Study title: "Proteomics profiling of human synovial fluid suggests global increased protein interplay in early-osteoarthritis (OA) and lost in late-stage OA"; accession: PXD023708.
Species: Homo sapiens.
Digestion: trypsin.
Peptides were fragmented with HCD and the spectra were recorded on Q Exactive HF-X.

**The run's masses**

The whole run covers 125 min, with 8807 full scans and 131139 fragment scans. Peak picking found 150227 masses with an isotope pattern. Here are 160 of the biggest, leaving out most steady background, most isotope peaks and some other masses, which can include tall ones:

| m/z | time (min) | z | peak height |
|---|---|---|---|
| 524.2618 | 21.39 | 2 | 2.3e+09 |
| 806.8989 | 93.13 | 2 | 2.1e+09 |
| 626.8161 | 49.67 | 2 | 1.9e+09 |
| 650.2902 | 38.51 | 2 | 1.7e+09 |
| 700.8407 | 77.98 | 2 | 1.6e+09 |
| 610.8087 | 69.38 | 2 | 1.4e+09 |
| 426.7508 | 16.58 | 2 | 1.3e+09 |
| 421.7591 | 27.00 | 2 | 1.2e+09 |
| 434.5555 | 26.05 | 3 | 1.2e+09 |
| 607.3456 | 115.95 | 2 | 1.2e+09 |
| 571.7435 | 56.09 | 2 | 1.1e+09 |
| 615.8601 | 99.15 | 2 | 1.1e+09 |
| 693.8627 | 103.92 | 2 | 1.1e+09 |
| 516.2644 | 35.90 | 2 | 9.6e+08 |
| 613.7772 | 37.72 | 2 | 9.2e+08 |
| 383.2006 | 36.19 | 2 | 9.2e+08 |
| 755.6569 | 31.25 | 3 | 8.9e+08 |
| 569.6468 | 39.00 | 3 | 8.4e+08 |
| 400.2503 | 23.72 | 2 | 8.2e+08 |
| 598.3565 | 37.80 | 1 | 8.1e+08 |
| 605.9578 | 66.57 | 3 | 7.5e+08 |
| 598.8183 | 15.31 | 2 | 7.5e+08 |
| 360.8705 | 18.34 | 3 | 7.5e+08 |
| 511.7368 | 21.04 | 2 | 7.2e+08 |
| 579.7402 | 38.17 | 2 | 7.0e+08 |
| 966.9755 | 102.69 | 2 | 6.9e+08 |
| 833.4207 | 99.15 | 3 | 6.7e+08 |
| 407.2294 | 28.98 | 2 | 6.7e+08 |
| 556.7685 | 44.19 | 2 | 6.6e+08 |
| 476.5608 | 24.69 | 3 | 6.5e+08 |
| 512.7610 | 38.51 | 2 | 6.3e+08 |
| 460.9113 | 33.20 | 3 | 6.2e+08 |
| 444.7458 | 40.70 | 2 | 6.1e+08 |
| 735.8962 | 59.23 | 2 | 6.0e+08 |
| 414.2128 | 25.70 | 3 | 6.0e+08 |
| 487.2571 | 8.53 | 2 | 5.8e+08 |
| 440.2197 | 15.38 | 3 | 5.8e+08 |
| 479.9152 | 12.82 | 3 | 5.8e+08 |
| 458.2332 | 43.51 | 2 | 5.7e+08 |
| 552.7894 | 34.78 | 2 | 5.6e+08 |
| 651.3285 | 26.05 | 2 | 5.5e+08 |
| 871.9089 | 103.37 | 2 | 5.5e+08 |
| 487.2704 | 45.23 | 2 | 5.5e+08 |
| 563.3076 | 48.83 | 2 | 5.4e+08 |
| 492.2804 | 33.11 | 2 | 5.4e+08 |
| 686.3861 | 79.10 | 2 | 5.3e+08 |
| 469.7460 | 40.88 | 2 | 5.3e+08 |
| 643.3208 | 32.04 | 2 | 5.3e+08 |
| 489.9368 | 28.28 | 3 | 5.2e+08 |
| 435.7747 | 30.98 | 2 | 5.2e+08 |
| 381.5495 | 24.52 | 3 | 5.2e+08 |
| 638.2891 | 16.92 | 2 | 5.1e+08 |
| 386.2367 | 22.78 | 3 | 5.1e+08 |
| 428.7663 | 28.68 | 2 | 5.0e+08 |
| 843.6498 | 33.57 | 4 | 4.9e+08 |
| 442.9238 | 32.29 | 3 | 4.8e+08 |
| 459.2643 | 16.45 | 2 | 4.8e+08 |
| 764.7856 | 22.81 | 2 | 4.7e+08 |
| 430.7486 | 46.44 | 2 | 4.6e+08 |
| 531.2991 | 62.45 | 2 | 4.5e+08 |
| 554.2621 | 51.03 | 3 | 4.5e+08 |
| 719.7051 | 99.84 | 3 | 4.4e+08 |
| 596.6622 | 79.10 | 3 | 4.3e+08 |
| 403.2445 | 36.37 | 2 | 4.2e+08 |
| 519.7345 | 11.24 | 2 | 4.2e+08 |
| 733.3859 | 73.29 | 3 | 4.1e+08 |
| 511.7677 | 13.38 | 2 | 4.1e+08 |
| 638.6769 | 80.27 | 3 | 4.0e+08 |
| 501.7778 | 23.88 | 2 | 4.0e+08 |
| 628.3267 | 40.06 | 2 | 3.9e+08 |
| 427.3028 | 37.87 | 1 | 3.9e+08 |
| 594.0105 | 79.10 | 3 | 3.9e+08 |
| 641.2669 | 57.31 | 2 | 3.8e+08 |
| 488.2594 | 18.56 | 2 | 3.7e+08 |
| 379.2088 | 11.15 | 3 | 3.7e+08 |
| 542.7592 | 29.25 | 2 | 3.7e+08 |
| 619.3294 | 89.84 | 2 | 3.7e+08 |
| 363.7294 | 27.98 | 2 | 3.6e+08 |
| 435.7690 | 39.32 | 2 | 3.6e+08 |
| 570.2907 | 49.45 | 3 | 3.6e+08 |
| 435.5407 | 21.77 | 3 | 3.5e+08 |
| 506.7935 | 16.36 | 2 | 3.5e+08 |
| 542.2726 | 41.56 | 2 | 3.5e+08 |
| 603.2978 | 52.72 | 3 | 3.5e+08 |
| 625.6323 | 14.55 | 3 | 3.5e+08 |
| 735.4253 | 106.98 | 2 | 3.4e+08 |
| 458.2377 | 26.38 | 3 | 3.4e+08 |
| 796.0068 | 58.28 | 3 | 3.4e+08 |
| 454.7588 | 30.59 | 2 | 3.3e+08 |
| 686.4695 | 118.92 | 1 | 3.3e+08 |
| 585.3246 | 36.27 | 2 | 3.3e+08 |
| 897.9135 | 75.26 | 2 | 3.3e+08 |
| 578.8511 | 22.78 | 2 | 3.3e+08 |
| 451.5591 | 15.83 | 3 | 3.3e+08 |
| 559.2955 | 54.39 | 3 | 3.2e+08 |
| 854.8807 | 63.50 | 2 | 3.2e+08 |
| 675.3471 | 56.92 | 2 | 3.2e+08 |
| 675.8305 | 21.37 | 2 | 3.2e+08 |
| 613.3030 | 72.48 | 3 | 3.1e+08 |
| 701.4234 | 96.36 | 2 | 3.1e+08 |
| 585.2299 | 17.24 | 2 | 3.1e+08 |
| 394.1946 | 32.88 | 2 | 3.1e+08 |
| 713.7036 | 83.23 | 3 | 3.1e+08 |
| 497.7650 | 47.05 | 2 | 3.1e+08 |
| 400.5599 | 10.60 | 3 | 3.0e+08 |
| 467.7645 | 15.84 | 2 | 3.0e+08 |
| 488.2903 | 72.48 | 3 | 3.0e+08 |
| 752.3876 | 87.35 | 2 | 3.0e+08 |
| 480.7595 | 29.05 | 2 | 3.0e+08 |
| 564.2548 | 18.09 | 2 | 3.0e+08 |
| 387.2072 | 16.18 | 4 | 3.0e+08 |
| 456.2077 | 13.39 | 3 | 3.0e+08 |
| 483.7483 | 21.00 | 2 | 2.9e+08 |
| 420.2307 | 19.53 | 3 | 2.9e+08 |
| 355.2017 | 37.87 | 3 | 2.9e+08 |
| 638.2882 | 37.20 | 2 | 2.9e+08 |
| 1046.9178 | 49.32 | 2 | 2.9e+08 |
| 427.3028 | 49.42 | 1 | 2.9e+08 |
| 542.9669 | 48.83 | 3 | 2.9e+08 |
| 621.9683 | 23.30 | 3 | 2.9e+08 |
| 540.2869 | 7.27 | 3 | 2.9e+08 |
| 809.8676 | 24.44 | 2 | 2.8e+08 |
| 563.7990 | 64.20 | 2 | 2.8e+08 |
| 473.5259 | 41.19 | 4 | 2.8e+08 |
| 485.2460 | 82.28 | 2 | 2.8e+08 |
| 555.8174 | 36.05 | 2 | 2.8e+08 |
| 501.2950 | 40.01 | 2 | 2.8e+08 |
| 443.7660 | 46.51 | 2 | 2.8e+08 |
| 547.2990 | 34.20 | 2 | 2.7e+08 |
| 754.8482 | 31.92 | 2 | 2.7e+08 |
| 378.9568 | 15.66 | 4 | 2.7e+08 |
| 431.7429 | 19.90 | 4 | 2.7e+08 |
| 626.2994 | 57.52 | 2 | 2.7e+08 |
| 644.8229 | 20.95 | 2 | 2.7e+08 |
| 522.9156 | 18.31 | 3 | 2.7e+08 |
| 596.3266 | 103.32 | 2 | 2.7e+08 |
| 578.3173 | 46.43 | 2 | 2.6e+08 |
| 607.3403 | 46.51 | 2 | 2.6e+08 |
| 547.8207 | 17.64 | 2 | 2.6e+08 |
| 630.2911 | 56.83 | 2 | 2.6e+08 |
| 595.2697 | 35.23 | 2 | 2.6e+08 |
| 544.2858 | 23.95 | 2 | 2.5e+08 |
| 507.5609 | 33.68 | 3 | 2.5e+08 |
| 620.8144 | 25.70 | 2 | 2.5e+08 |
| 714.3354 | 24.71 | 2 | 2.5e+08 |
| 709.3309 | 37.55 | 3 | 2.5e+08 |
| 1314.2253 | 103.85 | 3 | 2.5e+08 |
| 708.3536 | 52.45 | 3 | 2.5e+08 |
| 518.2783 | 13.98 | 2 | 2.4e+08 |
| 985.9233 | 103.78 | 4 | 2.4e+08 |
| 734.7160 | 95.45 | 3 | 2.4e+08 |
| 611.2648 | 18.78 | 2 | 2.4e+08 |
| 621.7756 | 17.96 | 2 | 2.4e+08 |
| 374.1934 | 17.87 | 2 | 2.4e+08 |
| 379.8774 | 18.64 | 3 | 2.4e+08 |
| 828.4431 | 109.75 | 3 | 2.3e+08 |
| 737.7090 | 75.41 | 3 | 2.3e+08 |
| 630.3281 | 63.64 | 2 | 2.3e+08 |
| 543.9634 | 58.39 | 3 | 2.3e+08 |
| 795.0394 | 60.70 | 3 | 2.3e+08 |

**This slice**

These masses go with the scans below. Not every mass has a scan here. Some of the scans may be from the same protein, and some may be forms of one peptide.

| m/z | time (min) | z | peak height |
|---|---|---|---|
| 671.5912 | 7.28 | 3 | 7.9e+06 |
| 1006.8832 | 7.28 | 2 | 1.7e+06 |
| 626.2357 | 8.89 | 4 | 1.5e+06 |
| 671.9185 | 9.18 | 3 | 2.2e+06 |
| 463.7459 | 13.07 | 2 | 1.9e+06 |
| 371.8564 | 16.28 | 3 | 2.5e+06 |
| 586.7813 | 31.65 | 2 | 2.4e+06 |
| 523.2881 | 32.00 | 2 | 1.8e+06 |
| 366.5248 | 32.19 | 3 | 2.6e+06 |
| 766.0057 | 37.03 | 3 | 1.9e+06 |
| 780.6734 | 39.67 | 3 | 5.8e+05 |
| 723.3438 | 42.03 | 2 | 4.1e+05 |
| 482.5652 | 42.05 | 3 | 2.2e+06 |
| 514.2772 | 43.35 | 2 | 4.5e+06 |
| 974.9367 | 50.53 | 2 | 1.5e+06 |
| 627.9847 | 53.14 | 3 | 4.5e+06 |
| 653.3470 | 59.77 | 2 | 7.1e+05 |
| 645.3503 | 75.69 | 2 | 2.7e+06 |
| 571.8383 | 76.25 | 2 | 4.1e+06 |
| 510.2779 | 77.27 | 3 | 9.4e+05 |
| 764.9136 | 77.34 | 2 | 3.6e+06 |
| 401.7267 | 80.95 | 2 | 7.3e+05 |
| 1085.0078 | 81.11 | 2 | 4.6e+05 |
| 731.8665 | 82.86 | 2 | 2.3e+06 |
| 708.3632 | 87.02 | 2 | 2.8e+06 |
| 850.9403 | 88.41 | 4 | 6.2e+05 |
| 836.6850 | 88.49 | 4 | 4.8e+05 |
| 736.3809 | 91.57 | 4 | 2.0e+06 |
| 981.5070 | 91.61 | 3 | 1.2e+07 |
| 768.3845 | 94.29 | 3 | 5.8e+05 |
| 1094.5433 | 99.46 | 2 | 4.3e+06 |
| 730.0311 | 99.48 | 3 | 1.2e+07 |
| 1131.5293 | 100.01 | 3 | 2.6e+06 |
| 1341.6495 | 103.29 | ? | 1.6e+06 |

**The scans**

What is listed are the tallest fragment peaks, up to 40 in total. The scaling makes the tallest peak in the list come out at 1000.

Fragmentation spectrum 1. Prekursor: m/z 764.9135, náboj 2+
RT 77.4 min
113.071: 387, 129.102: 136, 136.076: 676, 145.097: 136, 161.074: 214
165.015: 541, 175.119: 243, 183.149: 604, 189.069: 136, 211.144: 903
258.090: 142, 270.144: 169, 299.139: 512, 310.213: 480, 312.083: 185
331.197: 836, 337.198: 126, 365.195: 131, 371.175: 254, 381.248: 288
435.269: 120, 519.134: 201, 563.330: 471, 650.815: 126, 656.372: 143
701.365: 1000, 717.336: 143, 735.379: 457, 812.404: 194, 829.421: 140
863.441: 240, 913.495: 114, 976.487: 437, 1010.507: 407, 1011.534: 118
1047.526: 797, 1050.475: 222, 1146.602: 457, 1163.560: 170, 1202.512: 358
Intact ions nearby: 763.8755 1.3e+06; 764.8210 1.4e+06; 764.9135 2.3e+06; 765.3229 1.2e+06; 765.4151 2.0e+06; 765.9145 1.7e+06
Explained peaks:
129.10 → y1-H2O
145.10 → a2
270.14 → b3
310.21 → PLV internal
331.20 → y3
371.18 → PC[Carbamidomethyl]I internal
381.25 → APLV internal
656.37 → PLVAFQ internal
701.37 → y6
829.42 → y7
976.49 → y8
1047.53 → y9
1146.60 → y10
Candidates:
1. TAPLVAFQPC[Carbamidomethyl]IPSK 0.99
Source protein: Complement component C6 (C6, P13671)

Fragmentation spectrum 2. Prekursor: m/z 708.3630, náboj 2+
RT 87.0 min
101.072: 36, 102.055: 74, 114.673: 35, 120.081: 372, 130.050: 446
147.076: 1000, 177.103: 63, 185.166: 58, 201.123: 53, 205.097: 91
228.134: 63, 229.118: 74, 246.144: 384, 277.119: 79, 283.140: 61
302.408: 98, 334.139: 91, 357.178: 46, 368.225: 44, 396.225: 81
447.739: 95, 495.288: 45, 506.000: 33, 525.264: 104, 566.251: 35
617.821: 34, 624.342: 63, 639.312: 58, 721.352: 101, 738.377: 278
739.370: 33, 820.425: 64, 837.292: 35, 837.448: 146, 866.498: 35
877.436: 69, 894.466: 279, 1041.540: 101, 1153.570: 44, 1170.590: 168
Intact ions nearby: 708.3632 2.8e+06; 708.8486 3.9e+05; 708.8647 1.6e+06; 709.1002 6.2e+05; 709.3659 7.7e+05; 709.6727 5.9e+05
Explained peaks:
101.07 → immonium Q
102.06 → immonium E
120.08 → immonium F
130.05 → y1-NH3
147.08 → y1
177.10 → GF-CO internal
205.10 → GF internal
228.13 → y2-H2O
229.12 → y2-NH3
246.14 → y2
277.12 → FE internal
283.14 → PAN internal
334.14 → GFE internal
357.18 → y3-H2O
396.23 → PANL internal
495.29 → b5
525.26 → PANLE internal
624.34 → b6
639.31 → PANLEN internal
721.35 → b7-NH3
738.38 → b7
820.43 → b8-NH3
837.45 → b8
877.44 → b9-NH3
894.47 → b9
1041.54 → b10
1170.59 → b11
Candidates:
1. VPANLENVGFEVQ 0.99
Source protein: Complement component C6 (C6, P13671)

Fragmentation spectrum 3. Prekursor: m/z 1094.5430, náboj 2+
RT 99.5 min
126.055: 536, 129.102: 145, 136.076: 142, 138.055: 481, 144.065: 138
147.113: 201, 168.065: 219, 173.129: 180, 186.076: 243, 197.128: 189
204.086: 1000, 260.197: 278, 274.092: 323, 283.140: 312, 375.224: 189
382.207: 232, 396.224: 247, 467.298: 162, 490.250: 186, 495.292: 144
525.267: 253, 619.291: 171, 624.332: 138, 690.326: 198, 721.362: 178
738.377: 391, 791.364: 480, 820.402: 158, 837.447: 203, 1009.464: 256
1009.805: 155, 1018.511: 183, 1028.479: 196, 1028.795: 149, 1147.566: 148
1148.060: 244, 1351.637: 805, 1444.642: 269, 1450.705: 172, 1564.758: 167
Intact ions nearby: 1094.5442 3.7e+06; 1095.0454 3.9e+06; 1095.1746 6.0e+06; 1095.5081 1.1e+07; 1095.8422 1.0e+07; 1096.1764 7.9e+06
Relative to scan 2, this peptide measures about 772.36 Da heavier. Recurring here: that scan's b5, b6, b7 and b8. Shifted by that mass: scan 2's y2 to 1018.51 (y9 here).
Explained peaks:
129.10 → y1-H2O
147.11 → y1
197.13 → b2
260.20 → y2
283.14 → PAN internal
375.22 → y3
382.21 → b4
396.22 → PANL internal
467.30 → a5
490.25 → y4
495.29 → b5
525.27 → PANLE internal
619.29 → y5
624.33 → b6
690.33 → y6
738.38 → b7
837.45 → b8
1018.51 → y9
1351.64 → y12
1450.71 → y13
1564.76 → y14
Candidates:
1. VPANLENVGFEVQTAEDDLK 0.99
Source protein: Complement component C6 (C6, P13671)

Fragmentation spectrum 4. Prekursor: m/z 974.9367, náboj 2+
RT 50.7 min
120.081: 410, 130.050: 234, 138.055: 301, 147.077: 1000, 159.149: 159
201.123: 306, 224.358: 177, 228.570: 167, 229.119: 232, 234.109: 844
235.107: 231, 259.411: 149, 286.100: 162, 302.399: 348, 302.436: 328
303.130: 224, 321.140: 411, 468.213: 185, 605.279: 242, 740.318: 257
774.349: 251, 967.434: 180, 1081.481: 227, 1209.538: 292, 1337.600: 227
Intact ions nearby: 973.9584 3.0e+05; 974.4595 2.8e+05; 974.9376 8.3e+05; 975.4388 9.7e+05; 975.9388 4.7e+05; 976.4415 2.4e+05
Explained peaks:
120.08 → immonium F
130.05 → y1-NH3
147.08 → y1
201.12 → a2
229.12 → b2
234.11 → y2
235.11 → SF internal
303.13 → y3-H2O
321.14 → y3
468.21 → y4
605.28 → b11(2+)
740.32 → y7
967.43 → b9
1081.48 → b10
1209.54 → b11
1337.60 → b12
Candidates:
1. DLTSLGHNENQQGSFSSQ 0.99
Source protein: Complement component C6 (C6, P13671)

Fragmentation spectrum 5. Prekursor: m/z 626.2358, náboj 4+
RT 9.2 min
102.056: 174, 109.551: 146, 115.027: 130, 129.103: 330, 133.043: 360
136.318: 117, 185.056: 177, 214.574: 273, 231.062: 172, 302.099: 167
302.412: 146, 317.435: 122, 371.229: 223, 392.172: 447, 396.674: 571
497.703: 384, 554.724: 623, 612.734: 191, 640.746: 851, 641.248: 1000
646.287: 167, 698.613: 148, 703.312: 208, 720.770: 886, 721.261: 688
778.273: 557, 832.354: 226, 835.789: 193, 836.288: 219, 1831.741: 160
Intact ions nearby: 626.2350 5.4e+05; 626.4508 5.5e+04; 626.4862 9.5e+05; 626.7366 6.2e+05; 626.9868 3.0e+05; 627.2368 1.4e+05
Explained peaks:
102.06 → immonium E
133.04 → immonium C(cam)
231.06 → N[Deamidated]D internal
302.10 → N[Deamidated]GE internal
371.23 → b3
392.17 → y3
396.67 → y6(2+)
497.70 → y8(2+)
554.72 → y9(2+)
640.75 → y11(2+)
641.25 → y11(2+) isotope
646.29 → b5
703.31 → b6
720.77 → y12(2+)
778.27 → y13(2+)
832.35 → b7
835.79 → y14(2+)
836.29 → y14(2+) isotope
Candidates:
1. KLEC[Carbamidomethyl]N[Deamidated]GEN[Deamidated]DC[Carbamidomethyl]GDNSDERDC[Carbamidomethyl]GR 0.95
Source protein: Complement component C6 (C6, P13671)

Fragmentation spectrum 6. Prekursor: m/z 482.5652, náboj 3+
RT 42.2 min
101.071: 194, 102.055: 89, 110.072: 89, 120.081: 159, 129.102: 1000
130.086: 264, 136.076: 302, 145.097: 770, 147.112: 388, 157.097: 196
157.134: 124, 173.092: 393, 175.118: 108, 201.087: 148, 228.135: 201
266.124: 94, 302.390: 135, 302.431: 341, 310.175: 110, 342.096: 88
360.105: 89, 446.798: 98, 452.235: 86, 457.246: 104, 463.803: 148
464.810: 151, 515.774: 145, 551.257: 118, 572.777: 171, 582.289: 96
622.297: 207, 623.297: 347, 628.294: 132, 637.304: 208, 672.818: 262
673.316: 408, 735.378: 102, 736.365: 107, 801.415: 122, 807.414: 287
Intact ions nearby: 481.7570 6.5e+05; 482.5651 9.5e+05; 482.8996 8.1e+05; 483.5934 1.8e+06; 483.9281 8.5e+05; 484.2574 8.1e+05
Explained peaks:
102.06 → immonium E
120.08 → immonium F
129.10 → y1-H2O
130.09 → y1-NH3
136.08 → immonium Y
145.10 → a2
147.11 → y1
173.09 → b2
201.09 → AE internal
310.18 → y2
360.11 → EDD internal
457.25 → y3
572.78 → y9(2+)
628.29 → y10-H2O(2+)
637.30 → y10(2+)
672.82 → y11(2+)
673.32 → y5
801.42 → y6
Candidates:
1. TAEDDLKTDFYK 0.99
Source protein: Complement component C6 (C6, P13671)

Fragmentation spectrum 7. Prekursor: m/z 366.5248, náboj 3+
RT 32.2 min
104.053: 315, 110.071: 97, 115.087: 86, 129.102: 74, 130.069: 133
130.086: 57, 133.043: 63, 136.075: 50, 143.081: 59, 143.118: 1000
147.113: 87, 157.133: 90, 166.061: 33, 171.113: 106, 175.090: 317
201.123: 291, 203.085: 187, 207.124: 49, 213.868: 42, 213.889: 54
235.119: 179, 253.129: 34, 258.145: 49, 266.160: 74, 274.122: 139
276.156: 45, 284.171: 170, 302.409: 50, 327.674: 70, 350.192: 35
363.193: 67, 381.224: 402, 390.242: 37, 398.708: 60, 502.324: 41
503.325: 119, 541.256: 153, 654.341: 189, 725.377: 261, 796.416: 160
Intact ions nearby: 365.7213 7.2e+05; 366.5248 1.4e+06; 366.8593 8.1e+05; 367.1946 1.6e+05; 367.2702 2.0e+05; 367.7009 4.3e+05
Explained peaks:
104.05 → immonium M
110.07 → immonium H
115.09 → AA-CO internal
129.10 → y1-H2O
130.09 → y1-NH3
133.04 → immonium C(cam)
143.08 → AA internal
143.12 → a2
147.11 → y1
171.11 → b2
175.09 → MA-CO internal
203.09 → MA internal
207.12 → PH-CO internal
235.12 → PH internal
266.16 → y2-H2O
274.12 → LC[Carbamidomethyl] internal
284.17 → y2
327.67 → y5(2+)
363.19 → y6(2+)
381.22 → y3
398.71 → y7(2+)
541.26 → y4
654.34 → y5
725.38 → y6
796.42 → y7
Candidates:
1. GLMAALC[Carbamidomethyl]PHK 0.99
Source protein: Monocyte differentiation antigen CD14 (CD14, P08571)

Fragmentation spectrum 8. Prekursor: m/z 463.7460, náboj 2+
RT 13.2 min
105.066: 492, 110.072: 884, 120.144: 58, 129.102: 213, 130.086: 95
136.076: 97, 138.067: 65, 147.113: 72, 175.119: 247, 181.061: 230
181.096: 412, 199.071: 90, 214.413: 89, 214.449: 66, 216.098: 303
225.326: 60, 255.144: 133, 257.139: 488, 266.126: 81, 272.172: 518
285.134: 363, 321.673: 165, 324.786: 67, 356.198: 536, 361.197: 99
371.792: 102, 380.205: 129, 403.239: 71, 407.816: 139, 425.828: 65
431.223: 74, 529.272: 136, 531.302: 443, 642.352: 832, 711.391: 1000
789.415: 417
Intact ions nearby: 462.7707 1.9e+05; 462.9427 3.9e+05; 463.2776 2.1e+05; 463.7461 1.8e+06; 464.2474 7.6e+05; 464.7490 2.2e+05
Explained peaks:
110.07 → immonium H
175.12 → y1
255.14 → y2-NH3
257.14 → a2
272.17 → y2
285.13 → b2
380.21 → b3-H2O
529.27 → y5
642.35 → y6
789.42 → y7
Candidates:
1. HFLAGEPR 0.99
Source protein: Complement component C6 (C6, P13671)

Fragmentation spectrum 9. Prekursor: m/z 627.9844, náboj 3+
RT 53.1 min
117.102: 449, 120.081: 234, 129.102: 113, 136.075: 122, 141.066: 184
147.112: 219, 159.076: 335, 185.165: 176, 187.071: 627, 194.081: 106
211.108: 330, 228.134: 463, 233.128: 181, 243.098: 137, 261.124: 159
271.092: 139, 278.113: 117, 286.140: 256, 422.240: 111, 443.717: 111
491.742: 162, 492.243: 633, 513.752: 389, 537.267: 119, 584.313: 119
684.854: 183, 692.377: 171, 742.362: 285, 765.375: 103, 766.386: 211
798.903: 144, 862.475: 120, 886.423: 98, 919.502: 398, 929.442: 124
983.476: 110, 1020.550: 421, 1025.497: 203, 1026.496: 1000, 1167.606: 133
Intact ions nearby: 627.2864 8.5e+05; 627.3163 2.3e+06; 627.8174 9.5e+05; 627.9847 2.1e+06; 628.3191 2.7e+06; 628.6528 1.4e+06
Explained peaks:
120.08 → immonium F
129.10 → y1-H2O
147.11 → y1
159.08 → a2
187.07 → b2
228.13 → GGI internal
286.14 → b3
584.31 → y10(2+)
684.85 → y12(2+)
692.38 → y5
742.36 → y13(2+)
798.90 → y14(2+)
862.48 → y7
919.50 → y8
1020.55 → y9
Candidates:
1. GEVLDNSFTGGIC[Carbamidomethyl]K[Carbamidomethyl]TVK 0.70
Source protein: Complement component C6 (C6, P13671), if the peptide is right

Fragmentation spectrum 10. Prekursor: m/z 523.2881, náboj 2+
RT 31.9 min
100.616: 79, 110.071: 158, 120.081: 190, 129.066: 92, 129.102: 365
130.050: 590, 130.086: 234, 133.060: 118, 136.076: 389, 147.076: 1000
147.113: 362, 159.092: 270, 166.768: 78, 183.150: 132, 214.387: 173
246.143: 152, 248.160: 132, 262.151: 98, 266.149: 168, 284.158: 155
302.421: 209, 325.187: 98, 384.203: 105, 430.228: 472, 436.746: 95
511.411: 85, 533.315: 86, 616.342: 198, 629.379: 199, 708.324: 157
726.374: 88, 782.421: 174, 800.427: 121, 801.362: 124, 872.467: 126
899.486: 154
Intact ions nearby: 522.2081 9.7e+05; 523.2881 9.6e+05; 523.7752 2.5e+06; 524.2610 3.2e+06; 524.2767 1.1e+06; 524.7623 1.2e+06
Explained peaks:
129.07 → y1-H2O
130.05 → y1-NH3
136.08 → immonium Y
147.08 → y1
246.14 → y2
266.15 → PSV-H2O internal
284.16 → PSV internal
325.19 → NPI internal
430.23 → y4
616.34 → b5
782.42 → b7-H2O
800.43 → b7
899.49 → b8
Candidates:
1. KYNPIPSVQ 0.60
Source protein: Complement component C6 (C6, P13671), if the peptide is right

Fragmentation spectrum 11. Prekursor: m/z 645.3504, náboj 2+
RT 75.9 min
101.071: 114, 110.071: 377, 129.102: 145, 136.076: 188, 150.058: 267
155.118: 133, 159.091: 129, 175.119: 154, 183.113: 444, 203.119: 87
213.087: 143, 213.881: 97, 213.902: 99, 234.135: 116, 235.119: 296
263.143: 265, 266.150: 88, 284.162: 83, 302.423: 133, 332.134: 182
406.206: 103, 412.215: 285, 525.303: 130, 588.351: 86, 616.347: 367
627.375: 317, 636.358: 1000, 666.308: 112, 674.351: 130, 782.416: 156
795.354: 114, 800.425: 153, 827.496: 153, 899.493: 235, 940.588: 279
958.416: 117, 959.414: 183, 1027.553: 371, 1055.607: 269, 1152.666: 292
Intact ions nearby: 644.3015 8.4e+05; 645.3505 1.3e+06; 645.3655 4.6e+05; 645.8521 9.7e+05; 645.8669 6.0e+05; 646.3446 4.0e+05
Explained peaks:
101.07 → immonium Q
136.08 → immonium Y
150.06 → y1
263.14 → y2
266.15 → PSV-H2O internal
284.16 → PSV internal
406.21 → b3
412.22 → PSVQ internal
525.30 → PSVQL internal
588.35 → a5
616.35 → b5
674.35 → y6
782.42 → b7-H2O
800.43 → b7
899.49 → b8
1027.55 → b9
Candidates:
1. KYNPIPSVQLM 0.99
Source protein: Complement component C6 (C6, P13671)

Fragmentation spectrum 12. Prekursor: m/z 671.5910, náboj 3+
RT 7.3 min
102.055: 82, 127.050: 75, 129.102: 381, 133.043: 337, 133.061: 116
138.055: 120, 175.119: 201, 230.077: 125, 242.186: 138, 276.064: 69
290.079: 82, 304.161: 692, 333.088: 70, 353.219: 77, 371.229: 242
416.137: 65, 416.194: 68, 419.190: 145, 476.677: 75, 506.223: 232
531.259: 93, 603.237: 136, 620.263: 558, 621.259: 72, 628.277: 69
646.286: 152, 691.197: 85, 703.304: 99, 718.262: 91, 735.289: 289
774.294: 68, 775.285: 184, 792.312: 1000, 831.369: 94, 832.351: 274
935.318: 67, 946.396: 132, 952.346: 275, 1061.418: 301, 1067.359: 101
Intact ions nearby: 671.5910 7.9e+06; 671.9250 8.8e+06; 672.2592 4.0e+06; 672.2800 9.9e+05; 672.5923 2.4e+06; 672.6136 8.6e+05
Relative to scan 5, this peptide measures about 489.16 Da lighter. The peaks in common include that scan's b3, b5, b6 and b7.
Explained peaks:
102.06 → immonium E
133.04 → immonium C(cam)
175.12 → y1
230.08 → ND internal
242.19 → b2
276.06 → C[Carbamidomethyl]N[Deamidated] internal
290.08 → EC[Carbamidomethyl] internal
304.16 → y2
333.09 → C[Carbamidomethyl]N[Deamidated]G internal
353.22 → b3-H2O
371.23 → b3
419.19 → y3
476.68 → y8(2+)
506.22 → y4
531.26 → b4
603.24 → y5-NH3
620.26 → y5
628.28 → b5-H2O
646.29 → b5
703.30 → b6
718.26 → y6-NH3
735.29 → y6
774.29 → y7-H2O
775.29 → y7-NH3
792.31 → y7
832.35 → b7
935.32 → y8-NH3
946.40 → b8
952.35 → y8
1061.42 → b9
1067.36 → y9
Candidates:
1. KLEC[Carbamidomethyl]N[Deamidated]GENDC[Carbamidomethyl]GDNSDER 0.98
Source protein: Complement component C6 (C6, P13671)

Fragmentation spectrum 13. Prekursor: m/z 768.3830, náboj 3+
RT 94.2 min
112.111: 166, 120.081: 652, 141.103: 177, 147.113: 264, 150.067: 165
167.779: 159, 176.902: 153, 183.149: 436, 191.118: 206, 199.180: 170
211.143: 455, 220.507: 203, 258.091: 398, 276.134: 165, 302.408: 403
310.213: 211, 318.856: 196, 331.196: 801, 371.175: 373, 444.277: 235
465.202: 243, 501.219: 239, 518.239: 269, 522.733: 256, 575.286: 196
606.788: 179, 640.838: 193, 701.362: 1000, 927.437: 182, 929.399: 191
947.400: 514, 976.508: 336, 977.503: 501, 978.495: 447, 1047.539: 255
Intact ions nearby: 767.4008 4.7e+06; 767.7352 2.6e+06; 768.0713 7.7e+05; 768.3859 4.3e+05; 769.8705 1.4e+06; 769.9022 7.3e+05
Relative to scan 1, this peptide measures about 774.31 Da heavier. The peaks in common include that scan's y3, y6, y8 and y9.
Explained peaks:
120.08 → immonium F
147.11 → y1
183.15 → PL-CO internal
211.14 → PL internal
258.09 → PC[Carbamidomethyl] internal
276.13 → b2
310.21 → PLV internal
331.20 → y3
371.18 → PC[Carbamidomethyl]I internal
444.28 → y4
501.22 → b5-NH3
518.24 → b5
701.36 → y6
929.40 → b9-H2O
947.40 → b9
976.51 → y8
1047.54 → y9
Candidates:
1. QFGGQPC[Carbamidomethyl]TAPLVAFQPC[Carbamidomethyl]IPSK 0.90
Source protein: Complement component C6 (C6, P13671)

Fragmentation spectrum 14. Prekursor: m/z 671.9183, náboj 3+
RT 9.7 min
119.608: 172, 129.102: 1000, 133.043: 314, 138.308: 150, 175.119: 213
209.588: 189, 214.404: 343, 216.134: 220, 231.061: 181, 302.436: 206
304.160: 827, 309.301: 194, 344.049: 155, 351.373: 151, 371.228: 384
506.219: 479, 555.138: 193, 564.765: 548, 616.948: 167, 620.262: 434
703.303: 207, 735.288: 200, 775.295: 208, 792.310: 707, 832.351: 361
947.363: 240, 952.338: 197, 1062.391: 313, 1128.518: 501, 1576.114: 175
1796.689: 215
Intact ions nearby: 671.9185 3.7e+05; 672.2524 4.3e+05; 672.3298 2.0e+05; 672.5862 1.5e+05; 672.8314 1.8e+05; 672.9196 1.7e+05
Against scan 12, this peptide measures about 0.98 Da heavier. Shared peaks include scan 12's b7, y1, y2, y4, y5, y6, y7 and y8. Moved by the same mass: that scan's b8 to 947.36, b9 to 1062.39.
Explained peaks:
133.04 → immonium C(cam)
175.12 → y1
231.06 → N[Deamidated]D internal
304.16 → y2
371.23 → b3
506.22 → y4
620.26 → y5
703.30 → b6
735.29 → y6
792.31 → y7
832.35 → b7
947.36 → b8
952.34 → y8
1062.39 → b9
Candidates:
1. KLEC[Carbamidomethyl]N[Deamidated]GEN[Deamidated]DC[Carbamidomethyl]GDNSDER 0.95
Source protein: Complement component C6 (C6, P13671)

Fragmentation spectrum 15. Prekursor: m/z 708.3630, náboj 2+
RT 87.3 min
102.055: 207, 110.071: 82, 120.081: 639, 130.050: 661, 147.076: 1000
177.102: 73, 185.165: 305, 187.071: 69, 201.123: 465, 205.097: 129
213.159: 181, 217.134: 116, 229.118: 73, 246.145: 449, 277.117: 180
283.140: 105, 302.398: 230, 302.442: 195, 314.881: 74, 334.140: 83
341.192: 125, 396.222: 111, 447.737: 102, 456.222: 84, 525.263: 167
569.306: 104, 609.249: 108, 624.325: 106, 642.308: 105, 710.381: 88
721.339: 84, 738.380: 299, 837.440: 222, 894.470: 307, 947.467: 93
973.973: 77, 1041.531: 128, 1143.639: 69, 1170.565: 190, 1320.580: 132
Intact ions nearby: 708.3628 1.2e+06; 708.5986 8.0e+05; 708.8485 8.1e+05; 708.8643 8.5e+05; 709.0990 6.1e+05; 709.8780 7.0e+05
Same precursor as scan 2 and at about the same time. Recurring here: that scan's b7, b8, b9, b10, b11, y1 and y2.
Explained peaks:
102.06 → immonium E
120.08 → immonium F
130.05 → y1-NH3
147.08 → y1
177.10 → GF-CO internal
205.10 → GF internal
229.12 → y2-NH3
246.15 → y2
277.12 → FE internal
283.14 → PAN internal
334.14 → GFE internal
396.22 → PANL internal
525.26 → PANLE internal
624.33 → b6
710.38 → a7
721.34 → b7-NH3
738.38 → b7
837.44 → b8
894.47 → b9
1041.53 → b10
1170.57 → b11
Candidates:
1. VPANLENVGFEVQ 0.99
Source protein: Complement component C6 (C6, P13671)

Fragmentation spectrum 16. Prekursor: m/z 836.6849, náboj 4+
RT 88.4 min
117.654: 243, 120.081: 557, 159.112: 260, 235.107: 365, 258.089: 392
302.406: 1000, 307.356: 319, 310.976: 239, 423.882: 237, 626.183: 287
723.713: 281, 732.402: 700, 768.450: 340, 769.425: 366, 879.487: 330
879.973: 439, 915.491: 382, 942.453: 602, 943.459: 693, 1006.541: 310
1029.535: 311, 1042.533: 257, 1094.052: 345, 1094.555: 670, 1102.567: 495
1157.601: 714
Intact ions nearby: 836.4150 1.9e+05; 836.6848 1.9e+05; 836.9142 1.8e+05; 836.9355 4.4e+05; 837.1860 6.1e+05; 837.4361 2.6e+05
Explained peaks:
120.08 → immonium F
159.11 → a2
732.40 → y6
768.45 → b7
879.49 → y15(2+)
915.49 → b8
1029.54 → b10
1094.05 → y19(2+)
1094.56 → y19(2+) isotope
1102.57 → y9
1157.60 → b11
Candidates:
1. SVLRPSQFGGQPC[Carbamidomethyl]TAPLVAFQPC[Carbamidomethyl]IPSKLC[Carbamidomethyl]K 0.60
Source protein: Complement component C6 (C6, P13671), if the peptide is right

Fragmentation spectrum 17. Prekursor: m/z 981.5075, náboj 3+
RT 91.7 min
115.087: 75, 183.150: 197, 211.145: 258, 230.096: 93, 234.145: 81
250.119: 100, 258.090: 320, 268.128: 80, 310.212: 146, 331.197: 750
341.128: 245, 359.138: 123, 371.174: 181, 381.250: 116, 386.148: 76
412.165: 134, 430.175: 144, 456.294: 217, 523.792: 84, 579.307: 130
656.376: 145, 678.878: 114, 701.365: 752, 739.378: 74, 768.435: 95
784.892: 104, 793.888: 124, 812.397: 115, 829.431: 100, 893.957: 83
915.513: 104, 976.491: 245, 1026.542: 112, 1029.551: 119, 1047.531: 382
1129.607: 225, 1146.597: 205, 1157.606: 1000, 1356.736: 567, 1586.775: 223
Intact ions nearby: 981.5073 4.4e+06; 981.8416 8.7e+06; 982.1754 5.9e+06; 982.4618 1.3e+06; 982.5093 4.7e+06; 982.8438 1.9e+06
Relative to scan 13, this peptide measures about 639.37 Da heavier. Shared peaks include scan 13's y3, y6, y8 and y9. Shifted by that mass: scan 13's b2 to 915.51 (b8 here), b5 to 1157.61 (b11 here), b9 to 1586.78 (b15 here).
Explained peaks:
183.15 → PL-CO internal
211.15 → PL internal
230.10 → PC[Carbamidomethyl]-CO internal
234.15 → y2
258.09 → PC[Carbamidomethyl] internal
310.21 → PLV internal
331.20 → y3
341.13 → PC[Carbamidomethyl]T-H2O internal
359.14 → PC[Carbamidomethyl]T internal
371.17 → PC[Carbamidomethyl]I internal
381.25 → APLV internal
386.15 → QPC[Carbamidomethyl] internal
430.18 → PC[Carbamidomethyl]TA internal
456.29 → b4
579.31 → b11(2+)
656.38 → PLVAFQ internal
701.37 → y6
768.44 → b7
784.89 → b15-H2O(2+)
793.89 → b15(2+)
812.40 → y7-NH3
829.43 → y7
915.51 → b8
976.49 → y8
1029.55 → b10
1047.53 → y9
1129.61 → a11
1146.60 → y10
1157.61 → b11
1356.74 → y12
1586.78 → b15
Candidates:
1. SVLRPSQFGGQPC[Carbamidomethyl]TAPLVAFQPC[Carbamidomethyl]IPSK 0.99
Source protein: Complement component C6 (C6, P13671)

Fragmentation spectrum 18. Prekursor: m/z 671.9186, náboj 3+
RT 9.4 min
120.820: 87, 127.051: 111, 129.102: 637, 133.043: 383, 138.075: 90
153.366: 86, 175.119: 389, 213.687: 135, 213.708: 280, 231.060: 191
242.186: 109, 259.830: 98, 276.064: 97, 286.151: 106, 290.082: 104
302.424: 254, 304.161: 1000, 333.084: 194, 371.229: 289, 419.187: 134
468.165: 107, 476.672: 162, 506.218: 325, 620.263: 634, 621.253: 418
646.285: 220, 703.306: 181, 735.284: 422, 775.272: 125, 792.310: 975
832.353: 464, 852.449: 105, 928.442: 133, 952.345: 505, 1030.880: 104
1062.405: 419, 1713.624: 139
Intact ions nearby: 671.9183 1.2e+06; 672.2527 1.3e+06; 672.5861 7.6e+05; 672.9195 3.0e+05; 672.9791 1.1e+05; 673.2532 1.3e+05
The same precursor as scan 14 and at about the same time. The peaks in common include that scan's b9, y1, y2, y4, y5, y6, y7 and y8.
Explained peaks:
133.04 → immonium C(cam)
175.12 → y1
231.06 → N[Deamidated]D internal
242.19 → b2
276.06 → C[Carbamidomethyl]N[Deamidated] internal
286.15 → y2-H2O
290.08 → EC[Carbamidomethyl] internal
304.16 → y2
333.08 → C[Carbamidomethyl]N[Deamidated]G internal
371.23 → b3
419.19 → y3
468.17 → y8-NH3(2+)
476.67 → y8(2+)
506.22 → y4
620.26 → y5
646.29 → b5
703.31 → b6
735.28 → y6
775.27 → y7-NH3
792.31 → y7
832.35 → b7
952.35 → y8
1062.41 → b9
Candidates:
1. KLEC[Carbamidomethyl]N[Deamidated]GEN[Deamidated]DC[Carbamidomethyl]GDNSDER 0.98
Source protein: Complement component C6 (C6, P13671)

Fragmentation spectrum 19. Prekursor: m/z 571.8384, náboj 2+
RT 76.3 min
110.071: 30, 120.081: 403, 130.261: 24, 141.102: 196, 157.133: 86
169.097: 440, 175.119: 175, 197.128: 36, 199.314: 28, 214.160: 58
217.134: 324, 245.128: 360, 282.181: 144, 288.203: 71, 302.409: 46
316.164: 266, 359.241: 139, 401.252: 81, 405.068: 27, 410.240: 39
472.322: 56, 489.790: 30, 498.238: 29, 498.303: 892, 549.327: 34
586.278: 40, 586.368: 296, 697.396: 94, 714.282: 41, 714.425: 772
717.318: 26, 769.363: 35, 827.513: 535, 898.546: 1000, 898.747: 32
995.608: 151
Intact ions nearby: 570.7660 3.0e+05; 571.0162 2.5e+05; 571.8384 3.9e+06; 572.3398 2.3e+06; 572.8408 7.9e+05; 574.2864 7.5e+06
Explained peaks:
120.08 → immonium F
141.10 → PA-CO internal
169.10 → PA internal
175.12 → y1
217.13 → a2
245.13 → b2
282.18 → PAI internal
288.20 → y2
316.16 → b3
359.24 → y3
410.24 → PAIQ internal
472.32 → y4
489.79 → y9-NH3(2+)
498.30 → y9(2+)
586.37 → y5
697.40 → y6-NH3
714.43 → y6
827.51 → y7
898.55 → y8
995.61 → y9
Candidates:
1. FPAIQNLALR 0.99
Source protein: Monocyte differentiation antigen CD14 (CD14, P08571)

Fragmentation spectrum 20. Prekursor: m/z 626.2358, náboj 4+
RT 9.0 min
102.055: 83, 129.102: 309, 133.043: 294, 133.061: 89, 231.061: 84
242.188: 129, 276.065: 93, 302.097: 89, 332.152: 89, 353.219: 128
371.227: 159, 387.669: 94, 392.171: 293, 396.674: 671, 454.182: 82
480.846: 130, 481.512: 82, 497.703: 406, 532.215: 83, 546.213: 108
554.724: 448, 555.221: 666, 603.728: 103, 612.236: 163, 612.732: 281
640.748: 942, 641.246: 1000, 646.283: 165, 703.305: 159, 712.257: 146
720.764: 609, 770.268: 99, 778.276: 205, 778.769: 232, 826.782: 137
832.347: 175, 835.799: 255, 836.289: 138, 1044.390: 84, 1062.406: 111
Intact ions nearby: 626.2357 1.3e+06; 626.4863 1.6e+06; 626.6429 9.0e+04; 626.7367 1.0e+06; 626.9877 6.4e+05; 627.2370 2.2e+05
The same precursor as scan 5 and at about the same time. Shared peaks include scan 5's y3, y6(2+), y8(2+), y9(2+), y11(2+), y12(2+), y13(2+) and y14(2+).
Explained peaks:
102.06 → immonium E
133.04 → immonium C(cam)
231.06 → N[Deamidated]D internal
242.19 → b2
276.07 → C[Carbamidomethyl]N[Deamidated] internal
302.10 → N[Deamidated]GE internal
332.15 → y5(2+)
353.22 → b3-H2O
371.23 → b3
387.67 → y6-H2O(2+)
392.17 → y3
396.67 → y6(2+)
454.18 → y7(2+)
480.85 → y12(3+)
497.70 → y8(2+)
546.21 → y9-NH3(2+)
554.72 → y9(2+)
603.73 → y10-NH3(2+)
612.24 → y10(2+)
640.75 → y11(2+)
641.25 → y11(2+) isotope
646.28 → b5
703.31 → b6
712.26 → y12-NH3(2+)
720.76 → y12(2+)
778.28 → y13(2+)
826.78 → y14-H2O(2+)
832.35 → b7
835.80 → y14(2+)
1044.39 → b9-H2O
1062.41 → b9
Candidates:
1. KLEC[Carbamidomethyl]N[Deamidated]GEN[Deamidated]DC[Carbamidomethyl]GDNSDERDC[Carbamidomethyl]GR 0.98
Source protein: Complement component C6 (C6, P13671)

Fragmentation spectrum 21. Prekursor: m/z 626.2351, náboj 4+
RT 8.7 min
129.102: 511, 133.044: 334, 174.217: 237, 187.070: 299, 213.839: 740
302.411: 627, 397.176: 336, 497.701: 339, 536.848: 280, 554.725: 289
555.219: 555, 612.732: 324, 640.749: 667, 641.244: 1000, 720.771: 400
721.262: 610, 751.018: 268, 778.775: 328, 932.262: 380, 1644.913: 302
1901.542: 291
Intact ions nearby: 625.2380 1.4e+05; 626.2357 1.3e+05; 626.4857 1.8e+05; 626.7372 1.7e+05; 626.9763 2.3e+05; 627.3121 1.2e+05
Explained peaks:
133.04 → immonium C(cam)
497.70 → y8(2+)
555.22 → y9(2+)
612.73 → y10(2+)
641.24 → y11(2+)
721.26 → y12(2+)
778.78 → y13(2+)
Candidates:
1. KLEC[Carbamidomethyl]N[Deamidated]GENDC[Carbamidomethyl]GDN[Deamidated]SDERDC[Carbamidomethyl]GR 0.70
2. KLEC[Carbamidomethyl]NGEN[Deamidated]DC[Carbamidomethyl]GDN[Deamidated]SDERDC[Carbamidomethyl]GR 0.15
Same sequence; the site is what is uncertain.
Source protein: Complement component C6 (C6, P13671)

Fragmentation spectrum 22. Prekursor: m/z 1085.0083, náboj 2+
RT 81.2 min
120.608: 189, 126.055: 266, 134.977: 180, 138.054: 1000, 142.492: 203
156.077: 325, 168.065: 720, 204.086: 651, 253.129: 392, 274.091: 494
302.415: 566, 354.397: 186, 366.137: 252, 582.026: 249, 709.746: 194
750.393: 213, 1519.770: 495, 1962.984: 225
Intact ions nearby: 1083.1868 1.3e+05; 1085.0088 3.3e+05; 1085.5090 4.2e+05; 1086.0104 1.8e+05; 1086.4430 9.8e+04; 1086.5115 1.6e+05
Explained peaks:
156.08 → y1
253.13 → y2
750.39 → y8
1519.77 → y16
Candidates:
1. NTGM[Oxidation]ETPTGVC[Carbamidomethyl]AALAAAGVQPH 0.60
Source protein: Monocyte differentiation antigen CD14 (CD14, P08571), if the peptide is right

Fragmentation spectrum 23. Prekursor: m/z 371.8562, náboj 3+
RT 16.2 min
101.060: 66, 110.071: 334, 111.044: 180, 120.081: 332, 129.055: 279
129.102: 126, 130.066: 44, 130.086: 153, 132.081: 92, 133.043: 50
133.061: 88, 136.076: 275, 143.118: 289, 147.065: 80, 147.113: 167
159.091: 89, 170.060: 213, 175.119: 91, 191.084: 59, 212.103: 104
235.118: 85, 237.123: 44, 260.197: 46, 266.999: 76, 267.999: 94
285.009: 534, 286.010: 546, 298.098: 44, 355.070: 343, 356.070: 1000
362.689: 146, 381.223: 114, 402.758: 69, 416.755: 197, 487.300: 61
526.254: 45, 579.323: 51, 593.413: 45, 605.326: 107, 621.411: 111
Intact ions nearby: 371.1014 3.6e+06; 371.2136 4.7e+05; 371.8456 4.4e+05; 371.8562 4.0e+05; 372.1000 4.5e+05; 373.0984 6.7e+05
Explained peaks:
110.07 → immonium H
129.10 → y1-H2O
130.09 → y1-NH3
133.04 → immonium C(cam)
143.12 → a2
147.11 → y1
381.22 → y3
Candidates:
1. GLM[Oxidation]AALC[Carbamidomethyl]PHK 0.60
Source protein: Monocyte differentiation antigen CD14 (CD14, P08571), if the peptide is right

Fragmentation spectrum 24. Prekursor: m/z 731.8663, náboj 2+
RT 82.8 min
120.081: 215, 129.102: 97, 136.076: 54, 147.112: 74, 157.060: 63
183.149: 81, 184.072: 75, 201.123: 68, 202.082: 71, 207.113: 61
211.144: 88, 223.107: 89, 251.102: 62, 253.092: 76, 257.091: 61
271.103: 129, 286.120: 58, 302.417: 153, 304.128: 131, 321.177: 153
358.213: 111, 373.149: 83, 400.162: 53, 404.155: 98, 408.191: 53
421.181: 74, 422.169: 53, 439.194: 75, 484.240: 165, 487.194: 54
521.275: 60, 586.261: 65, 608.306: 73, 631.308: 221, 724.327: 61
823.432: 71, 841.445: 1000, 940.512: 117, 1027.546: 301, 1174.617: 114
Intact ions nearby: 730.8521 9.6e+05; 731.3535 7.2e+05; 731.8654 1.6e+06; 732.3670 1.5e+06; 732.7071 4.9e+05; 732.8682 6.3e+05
Explained peaks:
120.08 → immonium F
129.10 → y1-H2O
136.08 → immonium Y
147.11 → y1
183.15 → PI-CO internal
184.07 → b3-H2O
202.08 → b3
211.14 → PI internal
223.11 → YS-CO internal
251.10 → YS internal
271.10 → b4-H2O
321.18 → y3
358.21 → PIF internal
484.24 → y4
521.28 → PIFY internal
608.31 → PIFYS internal
631.31 → y5
823.43 → y7-H2O
841.45 → y7
940.51 → y8
1027.55 → y9
1174.62 → y10
Candidates:
1. GGSSFSVPIFYSSK 0.99
Source protein: Complement component C6 (C6, P13671)

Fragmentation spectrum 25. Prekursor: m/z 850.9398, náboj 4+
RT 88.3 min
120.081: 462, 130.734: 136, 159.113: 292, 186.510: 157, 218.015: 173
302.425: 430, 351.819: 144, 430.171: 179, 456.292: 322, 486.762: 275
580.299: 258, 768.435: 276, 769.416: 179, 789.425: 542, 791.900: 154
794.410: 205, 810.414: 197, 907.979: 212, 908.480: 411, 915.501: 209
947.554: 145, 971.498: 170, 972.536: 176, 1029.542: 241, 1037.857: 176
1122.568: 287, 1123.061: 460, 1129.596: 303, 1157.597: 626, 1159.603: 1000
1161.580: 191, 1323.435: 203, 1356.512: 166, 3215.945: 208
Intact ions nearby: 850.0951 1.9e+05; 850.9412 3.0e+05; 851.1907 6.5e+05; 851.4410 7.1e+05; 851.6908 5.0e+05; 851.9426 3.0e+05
Explained peaks:
120.08 → immonium F
159.11 → a2
430.17 → PC[Carbamidomethyl]TA internal
456.29 → b4
486.76 → b9(2+)
580.30 → y9(2+)
768.44 → b7
789.43 → y6
794.41 → y13-NH3(2+)
810.41 → y21(3+)
907.98 → y15(2+)
908.48 → y15(2+) isotope
915.50 → b8
972.54 → b9
1029.54 → b10
1122.57 → y19(2+)
1123.06 → y19(2+) isotope
1157.60 → b11
1159.60 → y9
1161.58 → b22-NH3(2+)
Candidates:
1. SVLRPSQFGGQPC[Carbamidomethyl]TAPLVAFQPC[Carbamidomethyl]IPSK[Carbamidomethyl]LC[Carbamidomethyl]K 0.35
Source protein: Complement component C6 (C6, P13671), if the peptide is right

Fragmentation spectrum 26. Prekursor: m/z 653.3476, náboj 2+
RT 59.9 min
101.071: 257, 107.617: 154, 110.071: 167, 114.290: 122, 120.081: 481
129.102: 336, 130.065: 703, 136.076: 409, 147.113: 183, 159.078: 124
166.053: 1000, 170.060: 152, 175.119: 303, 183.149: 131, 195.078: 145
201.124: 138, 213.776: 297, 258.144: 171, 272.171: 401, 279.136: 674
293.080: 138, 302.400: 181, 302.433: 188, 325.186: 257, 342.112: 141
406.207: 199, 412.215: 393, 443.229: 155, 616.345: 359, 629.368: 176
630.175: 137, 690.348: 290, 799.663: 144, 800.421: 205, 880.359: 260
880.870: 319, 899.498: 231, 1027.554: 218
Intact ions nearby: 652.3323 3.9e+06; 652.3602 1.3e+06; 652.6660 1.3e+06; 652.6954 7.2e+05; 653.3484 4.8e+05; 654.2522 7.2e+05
Against scan 11, the neutral mass is about 15.99 Da heavier. The peaks in common include scan 11's b3, b5, b7, b8 and b9. Shifted by that mass: scan 11's y1 to 166.05, y2 to 279.14, y6 to 690.35.
Explained peaks:
101.07 → immonium Q
136.08 → immonium Y
166.05 → y1
279.14 → y2
325.19 → NPI internal
406.21 → b3
412.22 → PSVQ internal
616.35 → b5
690.35 → y6
800.42 → b7
899.50 → b8
1027.55 → b9
Candidates:
1. KYNPIPSVQLM[Oxidation] 0.99
Source protein: Complement component C6 (C6, P13671)

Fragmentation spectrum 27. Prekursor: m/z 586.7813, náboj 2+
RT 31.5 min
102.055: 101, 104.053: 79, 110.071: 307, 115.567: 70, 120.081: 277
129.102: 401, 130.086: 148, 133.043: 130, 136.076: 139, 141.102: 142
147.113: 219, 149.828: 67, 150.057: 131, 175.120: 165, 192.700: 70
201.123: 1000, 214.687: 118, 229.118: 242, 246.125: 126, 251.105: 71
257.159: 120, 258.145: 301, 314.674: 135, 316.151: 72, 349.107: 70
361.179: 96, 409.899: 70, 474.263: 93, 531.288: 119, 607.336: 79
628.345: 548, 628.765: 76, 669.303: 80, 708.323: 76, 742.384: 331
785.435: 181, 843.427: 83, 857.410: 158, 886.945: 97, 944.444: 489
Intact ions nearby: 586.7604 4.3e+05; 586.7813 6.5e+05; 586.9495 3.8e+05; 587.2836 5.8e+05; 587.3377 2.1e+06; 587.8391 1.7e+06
Explained peaks:
102.06 → immonium E
175.12 → y1
201.12 → a2
229.12 → b2
314.67 → y6(2+)
316.15 → b3
361.18 → y3
474.26 → y4
531.29 → y5
628.35 → y6
742.38 → y7
857.41 → y8
944.44 → y9
Candidates:
1. DLSDNPGLGER 0.99
Source protein: Monocyte differentiation antigen CD14 (CD14, P08571)

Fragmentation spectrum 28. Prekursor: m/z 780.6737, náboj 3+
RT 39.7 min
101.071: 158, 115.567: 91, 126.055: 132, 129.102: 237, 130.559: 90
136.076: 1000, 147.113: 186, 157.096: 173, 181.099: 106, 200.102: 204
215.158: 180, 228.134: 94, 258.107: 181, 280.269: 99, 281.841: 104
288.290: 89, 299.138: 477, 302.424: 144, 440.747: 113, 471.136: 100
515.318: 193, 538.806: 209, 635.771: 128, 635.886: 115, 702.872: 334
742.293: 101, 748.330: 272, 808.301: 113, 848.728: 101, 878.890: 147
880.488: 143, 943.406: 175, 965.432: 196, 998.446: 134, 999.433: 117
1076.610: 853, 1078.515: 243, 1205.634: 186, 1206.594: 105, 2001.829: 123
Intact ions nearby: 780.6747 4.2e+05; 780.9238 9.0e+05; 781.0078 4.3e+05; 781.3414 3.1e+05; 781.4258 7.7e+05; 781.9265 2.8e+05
Explained peaks:
101.07 → immonium Q
136.08 → immonium Y
299.14 → a2
748.33 → y11(2+)
878.89 → y13(2+)
943.41 → y14(2+)
965.43 → y7
998.45 → y15-H2O(2+)
1078.52 → y8
1206.59 → y9
Candidates:
1. YYQENFC[Carbamidomethyl]EQIC[Carbamidomethyl]SK[Carbamidomethyl]QETR 0.35
Source protein: Complement component C6 (C6, P13671), if the peptide is right

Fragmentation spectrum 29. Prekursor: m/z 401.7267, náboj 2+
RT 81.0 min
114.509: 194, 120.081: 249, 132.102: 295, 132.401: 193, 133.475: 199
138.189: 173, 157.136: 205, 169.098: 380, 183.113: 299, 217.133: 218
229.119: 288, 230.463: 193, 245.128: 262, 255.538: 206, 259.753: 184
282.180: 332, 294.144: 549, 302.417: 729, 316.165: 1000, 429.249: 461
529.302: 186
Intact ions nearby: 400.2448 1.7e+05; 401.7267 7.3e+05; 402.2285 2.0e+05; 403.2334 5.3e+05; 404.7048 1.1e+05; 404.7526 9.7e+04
Compared with scan 19, the neutral mass is about 340.22 Da lighter. Shared peaks include that scan's b2 and b3. Moved by the same mass: that scan's y4 to 132.10 (y1 here).
Explained peaks:
120.08 → immonium F
132.10 → y1
169.10 → PA internal
217.13 → a2
229.12 → y2-NH3
245.13 → b2
282.18 → PAI internal
316.17 → b3
429.25 → b4
Candidates:
1. FPAIQNL 0.90
Source protein: Monocyte differentiation antigen CD14 (CD14, P08571) (or a close relative)

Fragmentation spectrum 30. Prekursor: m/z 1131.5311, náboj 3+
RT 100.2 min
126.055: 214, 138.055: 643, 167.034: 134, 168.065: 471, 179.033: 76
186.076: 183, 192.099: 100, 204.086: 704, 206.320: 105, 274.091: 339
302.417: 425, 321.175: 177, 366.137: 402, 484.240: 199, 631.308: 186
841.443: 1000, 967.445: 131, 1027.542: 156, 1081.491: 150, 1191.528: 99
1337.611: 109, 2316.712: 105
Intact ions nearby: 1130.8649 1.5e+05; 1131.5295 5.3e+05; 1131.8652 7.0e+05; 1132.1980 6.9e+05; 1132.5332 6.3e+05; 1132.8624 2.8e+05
Against scan 4, the neutral mass is about 1443.71 Da heavier. The peaks in common include scan 4's b9, b10 and b12.
Explained peaks:
321.18 → y3
484.24 → y4
631.31 → y5
841.44 → y7
967.45 → b9
1027.54 → y9
1081.49 → b10
1191.53 → b11-H2O
1337.61 → b12
Candidates:
1. DLTSLGHNENQQGSFSSQGGSSFSVPIFYSSK 0.90
Source protein: Complement component C6 (C6, P13671)

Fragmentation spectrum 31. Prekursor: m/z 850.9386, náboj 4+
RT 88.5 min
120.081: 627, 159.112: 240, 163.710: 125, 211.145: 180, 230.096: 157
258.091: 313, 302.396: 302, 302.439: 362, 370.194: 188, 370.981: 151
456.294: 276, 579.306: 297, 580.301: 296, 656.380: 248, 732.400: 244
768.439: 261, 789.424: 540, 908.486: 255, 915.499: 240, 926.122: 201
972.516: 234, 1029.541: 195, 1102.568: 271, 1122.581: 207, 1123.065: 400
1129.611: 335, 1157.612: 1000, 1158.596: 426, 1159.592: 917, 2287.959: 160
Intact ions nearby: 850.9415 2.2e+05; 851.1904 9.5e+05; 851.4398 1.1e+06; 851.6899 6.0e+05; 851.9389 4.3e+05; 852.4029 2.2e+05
Explained peaks:
120.08 → immonium F
159.11 → a2
211.15 → PL internal
230.10 → PC[Carbamidomethyl]-CO internal
258.09 → PC[Carbamidomethyl] internal
456.29 → b4
579.31 → b11(2+)
580.30 → y9(2+)
656.38 → PLVAFQ internal
768.44 → b7
789.42 → y6
915.50 → b8
972.52 → b9
1029.54 → b10
1122.58 → y19(2+)
1129.61 → a11
1157.61 → b11
1159.59 → y9
Candidates:
1. SVLRPSQFGGQPC[Carbamidomethyl]TAPLVAFQPC[Carbamidomethyl]IPSK[Carbamidomethyl]LC[Carbamidomethyl]K 0.35
Source protein: Complement component C6 (C6, P13671), if the peptide is right

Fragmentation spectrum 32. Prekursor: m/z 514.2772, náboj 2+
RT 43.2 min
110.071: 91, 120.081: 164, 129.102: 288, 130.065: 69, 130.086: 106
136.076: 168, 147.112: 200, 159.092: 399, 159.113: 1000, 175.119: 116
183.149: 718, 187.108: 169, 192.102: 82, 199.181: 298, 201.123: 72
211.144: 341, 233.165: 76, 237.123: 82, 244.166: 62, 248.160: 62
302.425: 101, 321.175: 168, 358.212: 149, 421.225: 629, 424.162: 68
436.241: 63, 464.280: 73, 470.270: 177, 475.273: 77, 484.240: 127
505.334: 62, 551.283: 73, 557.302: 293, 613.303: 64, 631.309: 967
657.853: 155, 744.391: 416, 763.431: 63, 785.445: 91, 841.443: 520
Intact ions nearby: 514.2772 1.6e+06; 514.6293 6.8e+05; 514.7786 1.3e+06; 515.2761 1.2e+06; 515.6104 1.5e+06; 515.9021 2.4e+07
Against scan 24, this peptide measures about 435.18 Da lighter. Recurring here: that scan's y1, y3, y4, y5 and y7.
Explained peaks:
120.08 → immonium F
129.10 → y1-H2O
130.09 → y1-NH3
136.08 → immonium Y
147.11 → y1
159.11 → a2
183.15 → PI-CO internal
187.11 → b2
211.14 → PI internal
321.18 → y3
358.21 → PIF internal
421.23 → y7(2+)
484.24 → y4
631.31 → y5
744.39 → y6
841.44 → y7
Candidates:
1. SVPIFYSSK 0.99
Source protein: Complement component C6 (C6, P13671)

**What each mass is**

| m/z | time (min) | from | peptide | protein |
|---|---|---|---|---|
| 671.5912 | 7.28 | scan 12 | KLEC[Carbamidomethyl]N[Deamidated]GENDC[Carbamidomethyl]GDNSDER | C6 |
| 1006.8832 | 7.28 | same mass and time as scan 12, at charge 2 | KLEC[Carbamidomethyl]N[Deamidated]GENDC[Carbamidomethyl]GDNSDER | C6 |
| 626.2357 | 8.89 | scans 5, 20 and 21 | KLEC[Carbamidomethyl]N[Deamidated]GEN[Deamidated]DC[Carbamidomethyl]GDNSDERDC[Carbamidomethyl]GR | C6 |
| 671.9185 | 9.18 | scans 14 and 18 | KLEC[Carbamidomethyl]N[Deamidated]GEN[Deamidated]DC[Carbamidomethyl]GDNSDER | C6 |
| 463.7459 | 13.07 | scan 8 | HFLAGEPR | C6 |
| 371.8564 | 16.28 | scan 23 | GLM[Oxidation]AALC[Carbamidomethyl]PHK (uncertain) | CD14, if the peptide is right |
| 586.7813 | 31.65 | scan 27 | DLSDNPGLGER | CD14 |
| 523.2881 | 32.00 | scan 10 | KYNPIPSVQ (uncertain) | C6, if the peptide is right |
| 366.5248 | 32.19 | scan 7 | GLMAALC[Carbamidomethyl]PHK | CD14 |
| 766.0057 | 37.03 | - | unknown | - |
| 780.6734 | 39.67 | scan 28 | YYQENFC[Carbamidomethyl]EQIC[Carbamidomethyl]SK[Carbamidomethyl]QETR (only a guess) | C6, if the peptide is right |
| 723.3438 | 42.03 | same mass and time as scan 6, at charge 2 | TAEDDLKTDFYK | C6 |
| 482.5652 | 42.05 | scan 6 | TAEDDLKTDFYK | C6 |
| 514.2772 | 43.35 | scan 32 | SVPIFYSSK | C6 |
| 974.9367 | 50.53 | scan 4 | DLTSLGHNENQQGSFSSQ | C6 |
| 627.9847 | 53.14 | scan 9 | GEVLDNSFTGGIC[Carbamidomethyl]K[Carbamidomethyl]TVK (uncertain) | C6, if the peptide is right |
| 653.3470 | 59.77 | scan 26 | KYNPIPSVQLM[Oxidation] | C6 |
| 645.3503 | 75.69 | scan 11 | KYNPIPSVQLM | C6 |
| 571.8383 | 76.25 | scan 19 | FPAIQNLALR | CD14 |
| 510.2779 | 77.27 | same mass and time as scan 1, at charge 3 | TAPLVAFQPC[Carbamidomethyl]IPSK | C6 |
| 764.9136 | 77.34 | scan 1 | TAPLVAFQPC[Carbamidomethyl]IPSK | C6 |
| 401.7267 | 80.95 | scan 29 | FPAIQNL | CD14 (or a close relative) |
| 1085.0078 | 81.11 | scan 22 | NTGM[Oxidation]ETPTGVC[Carbamidomethyl]AALAAAGVQPH (uncertain) | CD14, if the peptide is right |
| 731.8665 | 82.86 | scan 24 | GGSSFSVPIFYSSK | C6 |
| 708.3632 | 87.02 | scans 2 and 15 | VPANLENVGFEVQ | C6 |
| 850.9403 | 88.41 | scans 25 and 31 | SVLRPSQFGGQPC[Carbamidomethyl]TAPLVAFQPC[Carbamidomethyl]IPSK[Carbamidomethyl]LC[Carbamidomethyl]K (only a guess) | C6, if the peptide is right |
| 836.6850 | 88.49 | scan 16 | SVLRPSQFGGQPC[Carbamidomethyl]TAPLVAFQPC[Carbamidomethyl]IPSKLC[Carbamidomethyl]K (uncertain) | C6, if the peptide is right |
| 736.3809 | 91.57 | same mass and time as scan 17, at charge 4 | SVLRPSQFGGQPC[Carbamidomethyl]TAPLVAFQPC[Carbamidomethyl]IPSK | C6 |
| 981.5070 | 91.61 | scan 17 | SVLRPSQFGGQPC[Carbamidomethyl]TAPLVAFQPC[Carbamidomethyl]IPSK | C6 |
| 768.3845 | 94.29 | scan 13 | QFGGQPC[Carbamidomethyl]TAPLVAFQPC[Carbamidomethyl]IPSK | C6 |
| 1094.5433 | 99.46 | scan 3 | VPANLENVGFEVQTAEDDLK | C6 |
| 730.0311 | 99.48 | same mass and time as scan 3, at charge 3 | VPANLENVGFEVQTAEDDLK | C6 |
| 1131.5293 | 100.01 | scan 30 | DLTSLGHNENQQGSFSSQGGSSFSVPIFYSSK | C6 |
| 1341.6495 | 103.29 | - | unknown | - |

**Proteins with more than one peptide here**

- Scans 1, 2, 3, 4, 5, 6, 8, 11, 12, 13, 14, 15, 17, 18, 20, 21, 24, 26, 30 and 32: 14 peptides of Complement component C6 (C6, P13671). These scans cover residues 105-131, 155-175, 183-193, 198-205 and 232-288 of its 934 residues. Scans 9, 10, 16, 25, 28 and 31 may belong here too.
- Scans 7, 19, 27 and 29: 4 peptides of Monocyte differentiation antigen CD14 (CD14, P08571). These scans cover residues 200-230 of its 375 residues. 1 of the peptides could also come from a close relative. Scans 22 and 23 may belong here too.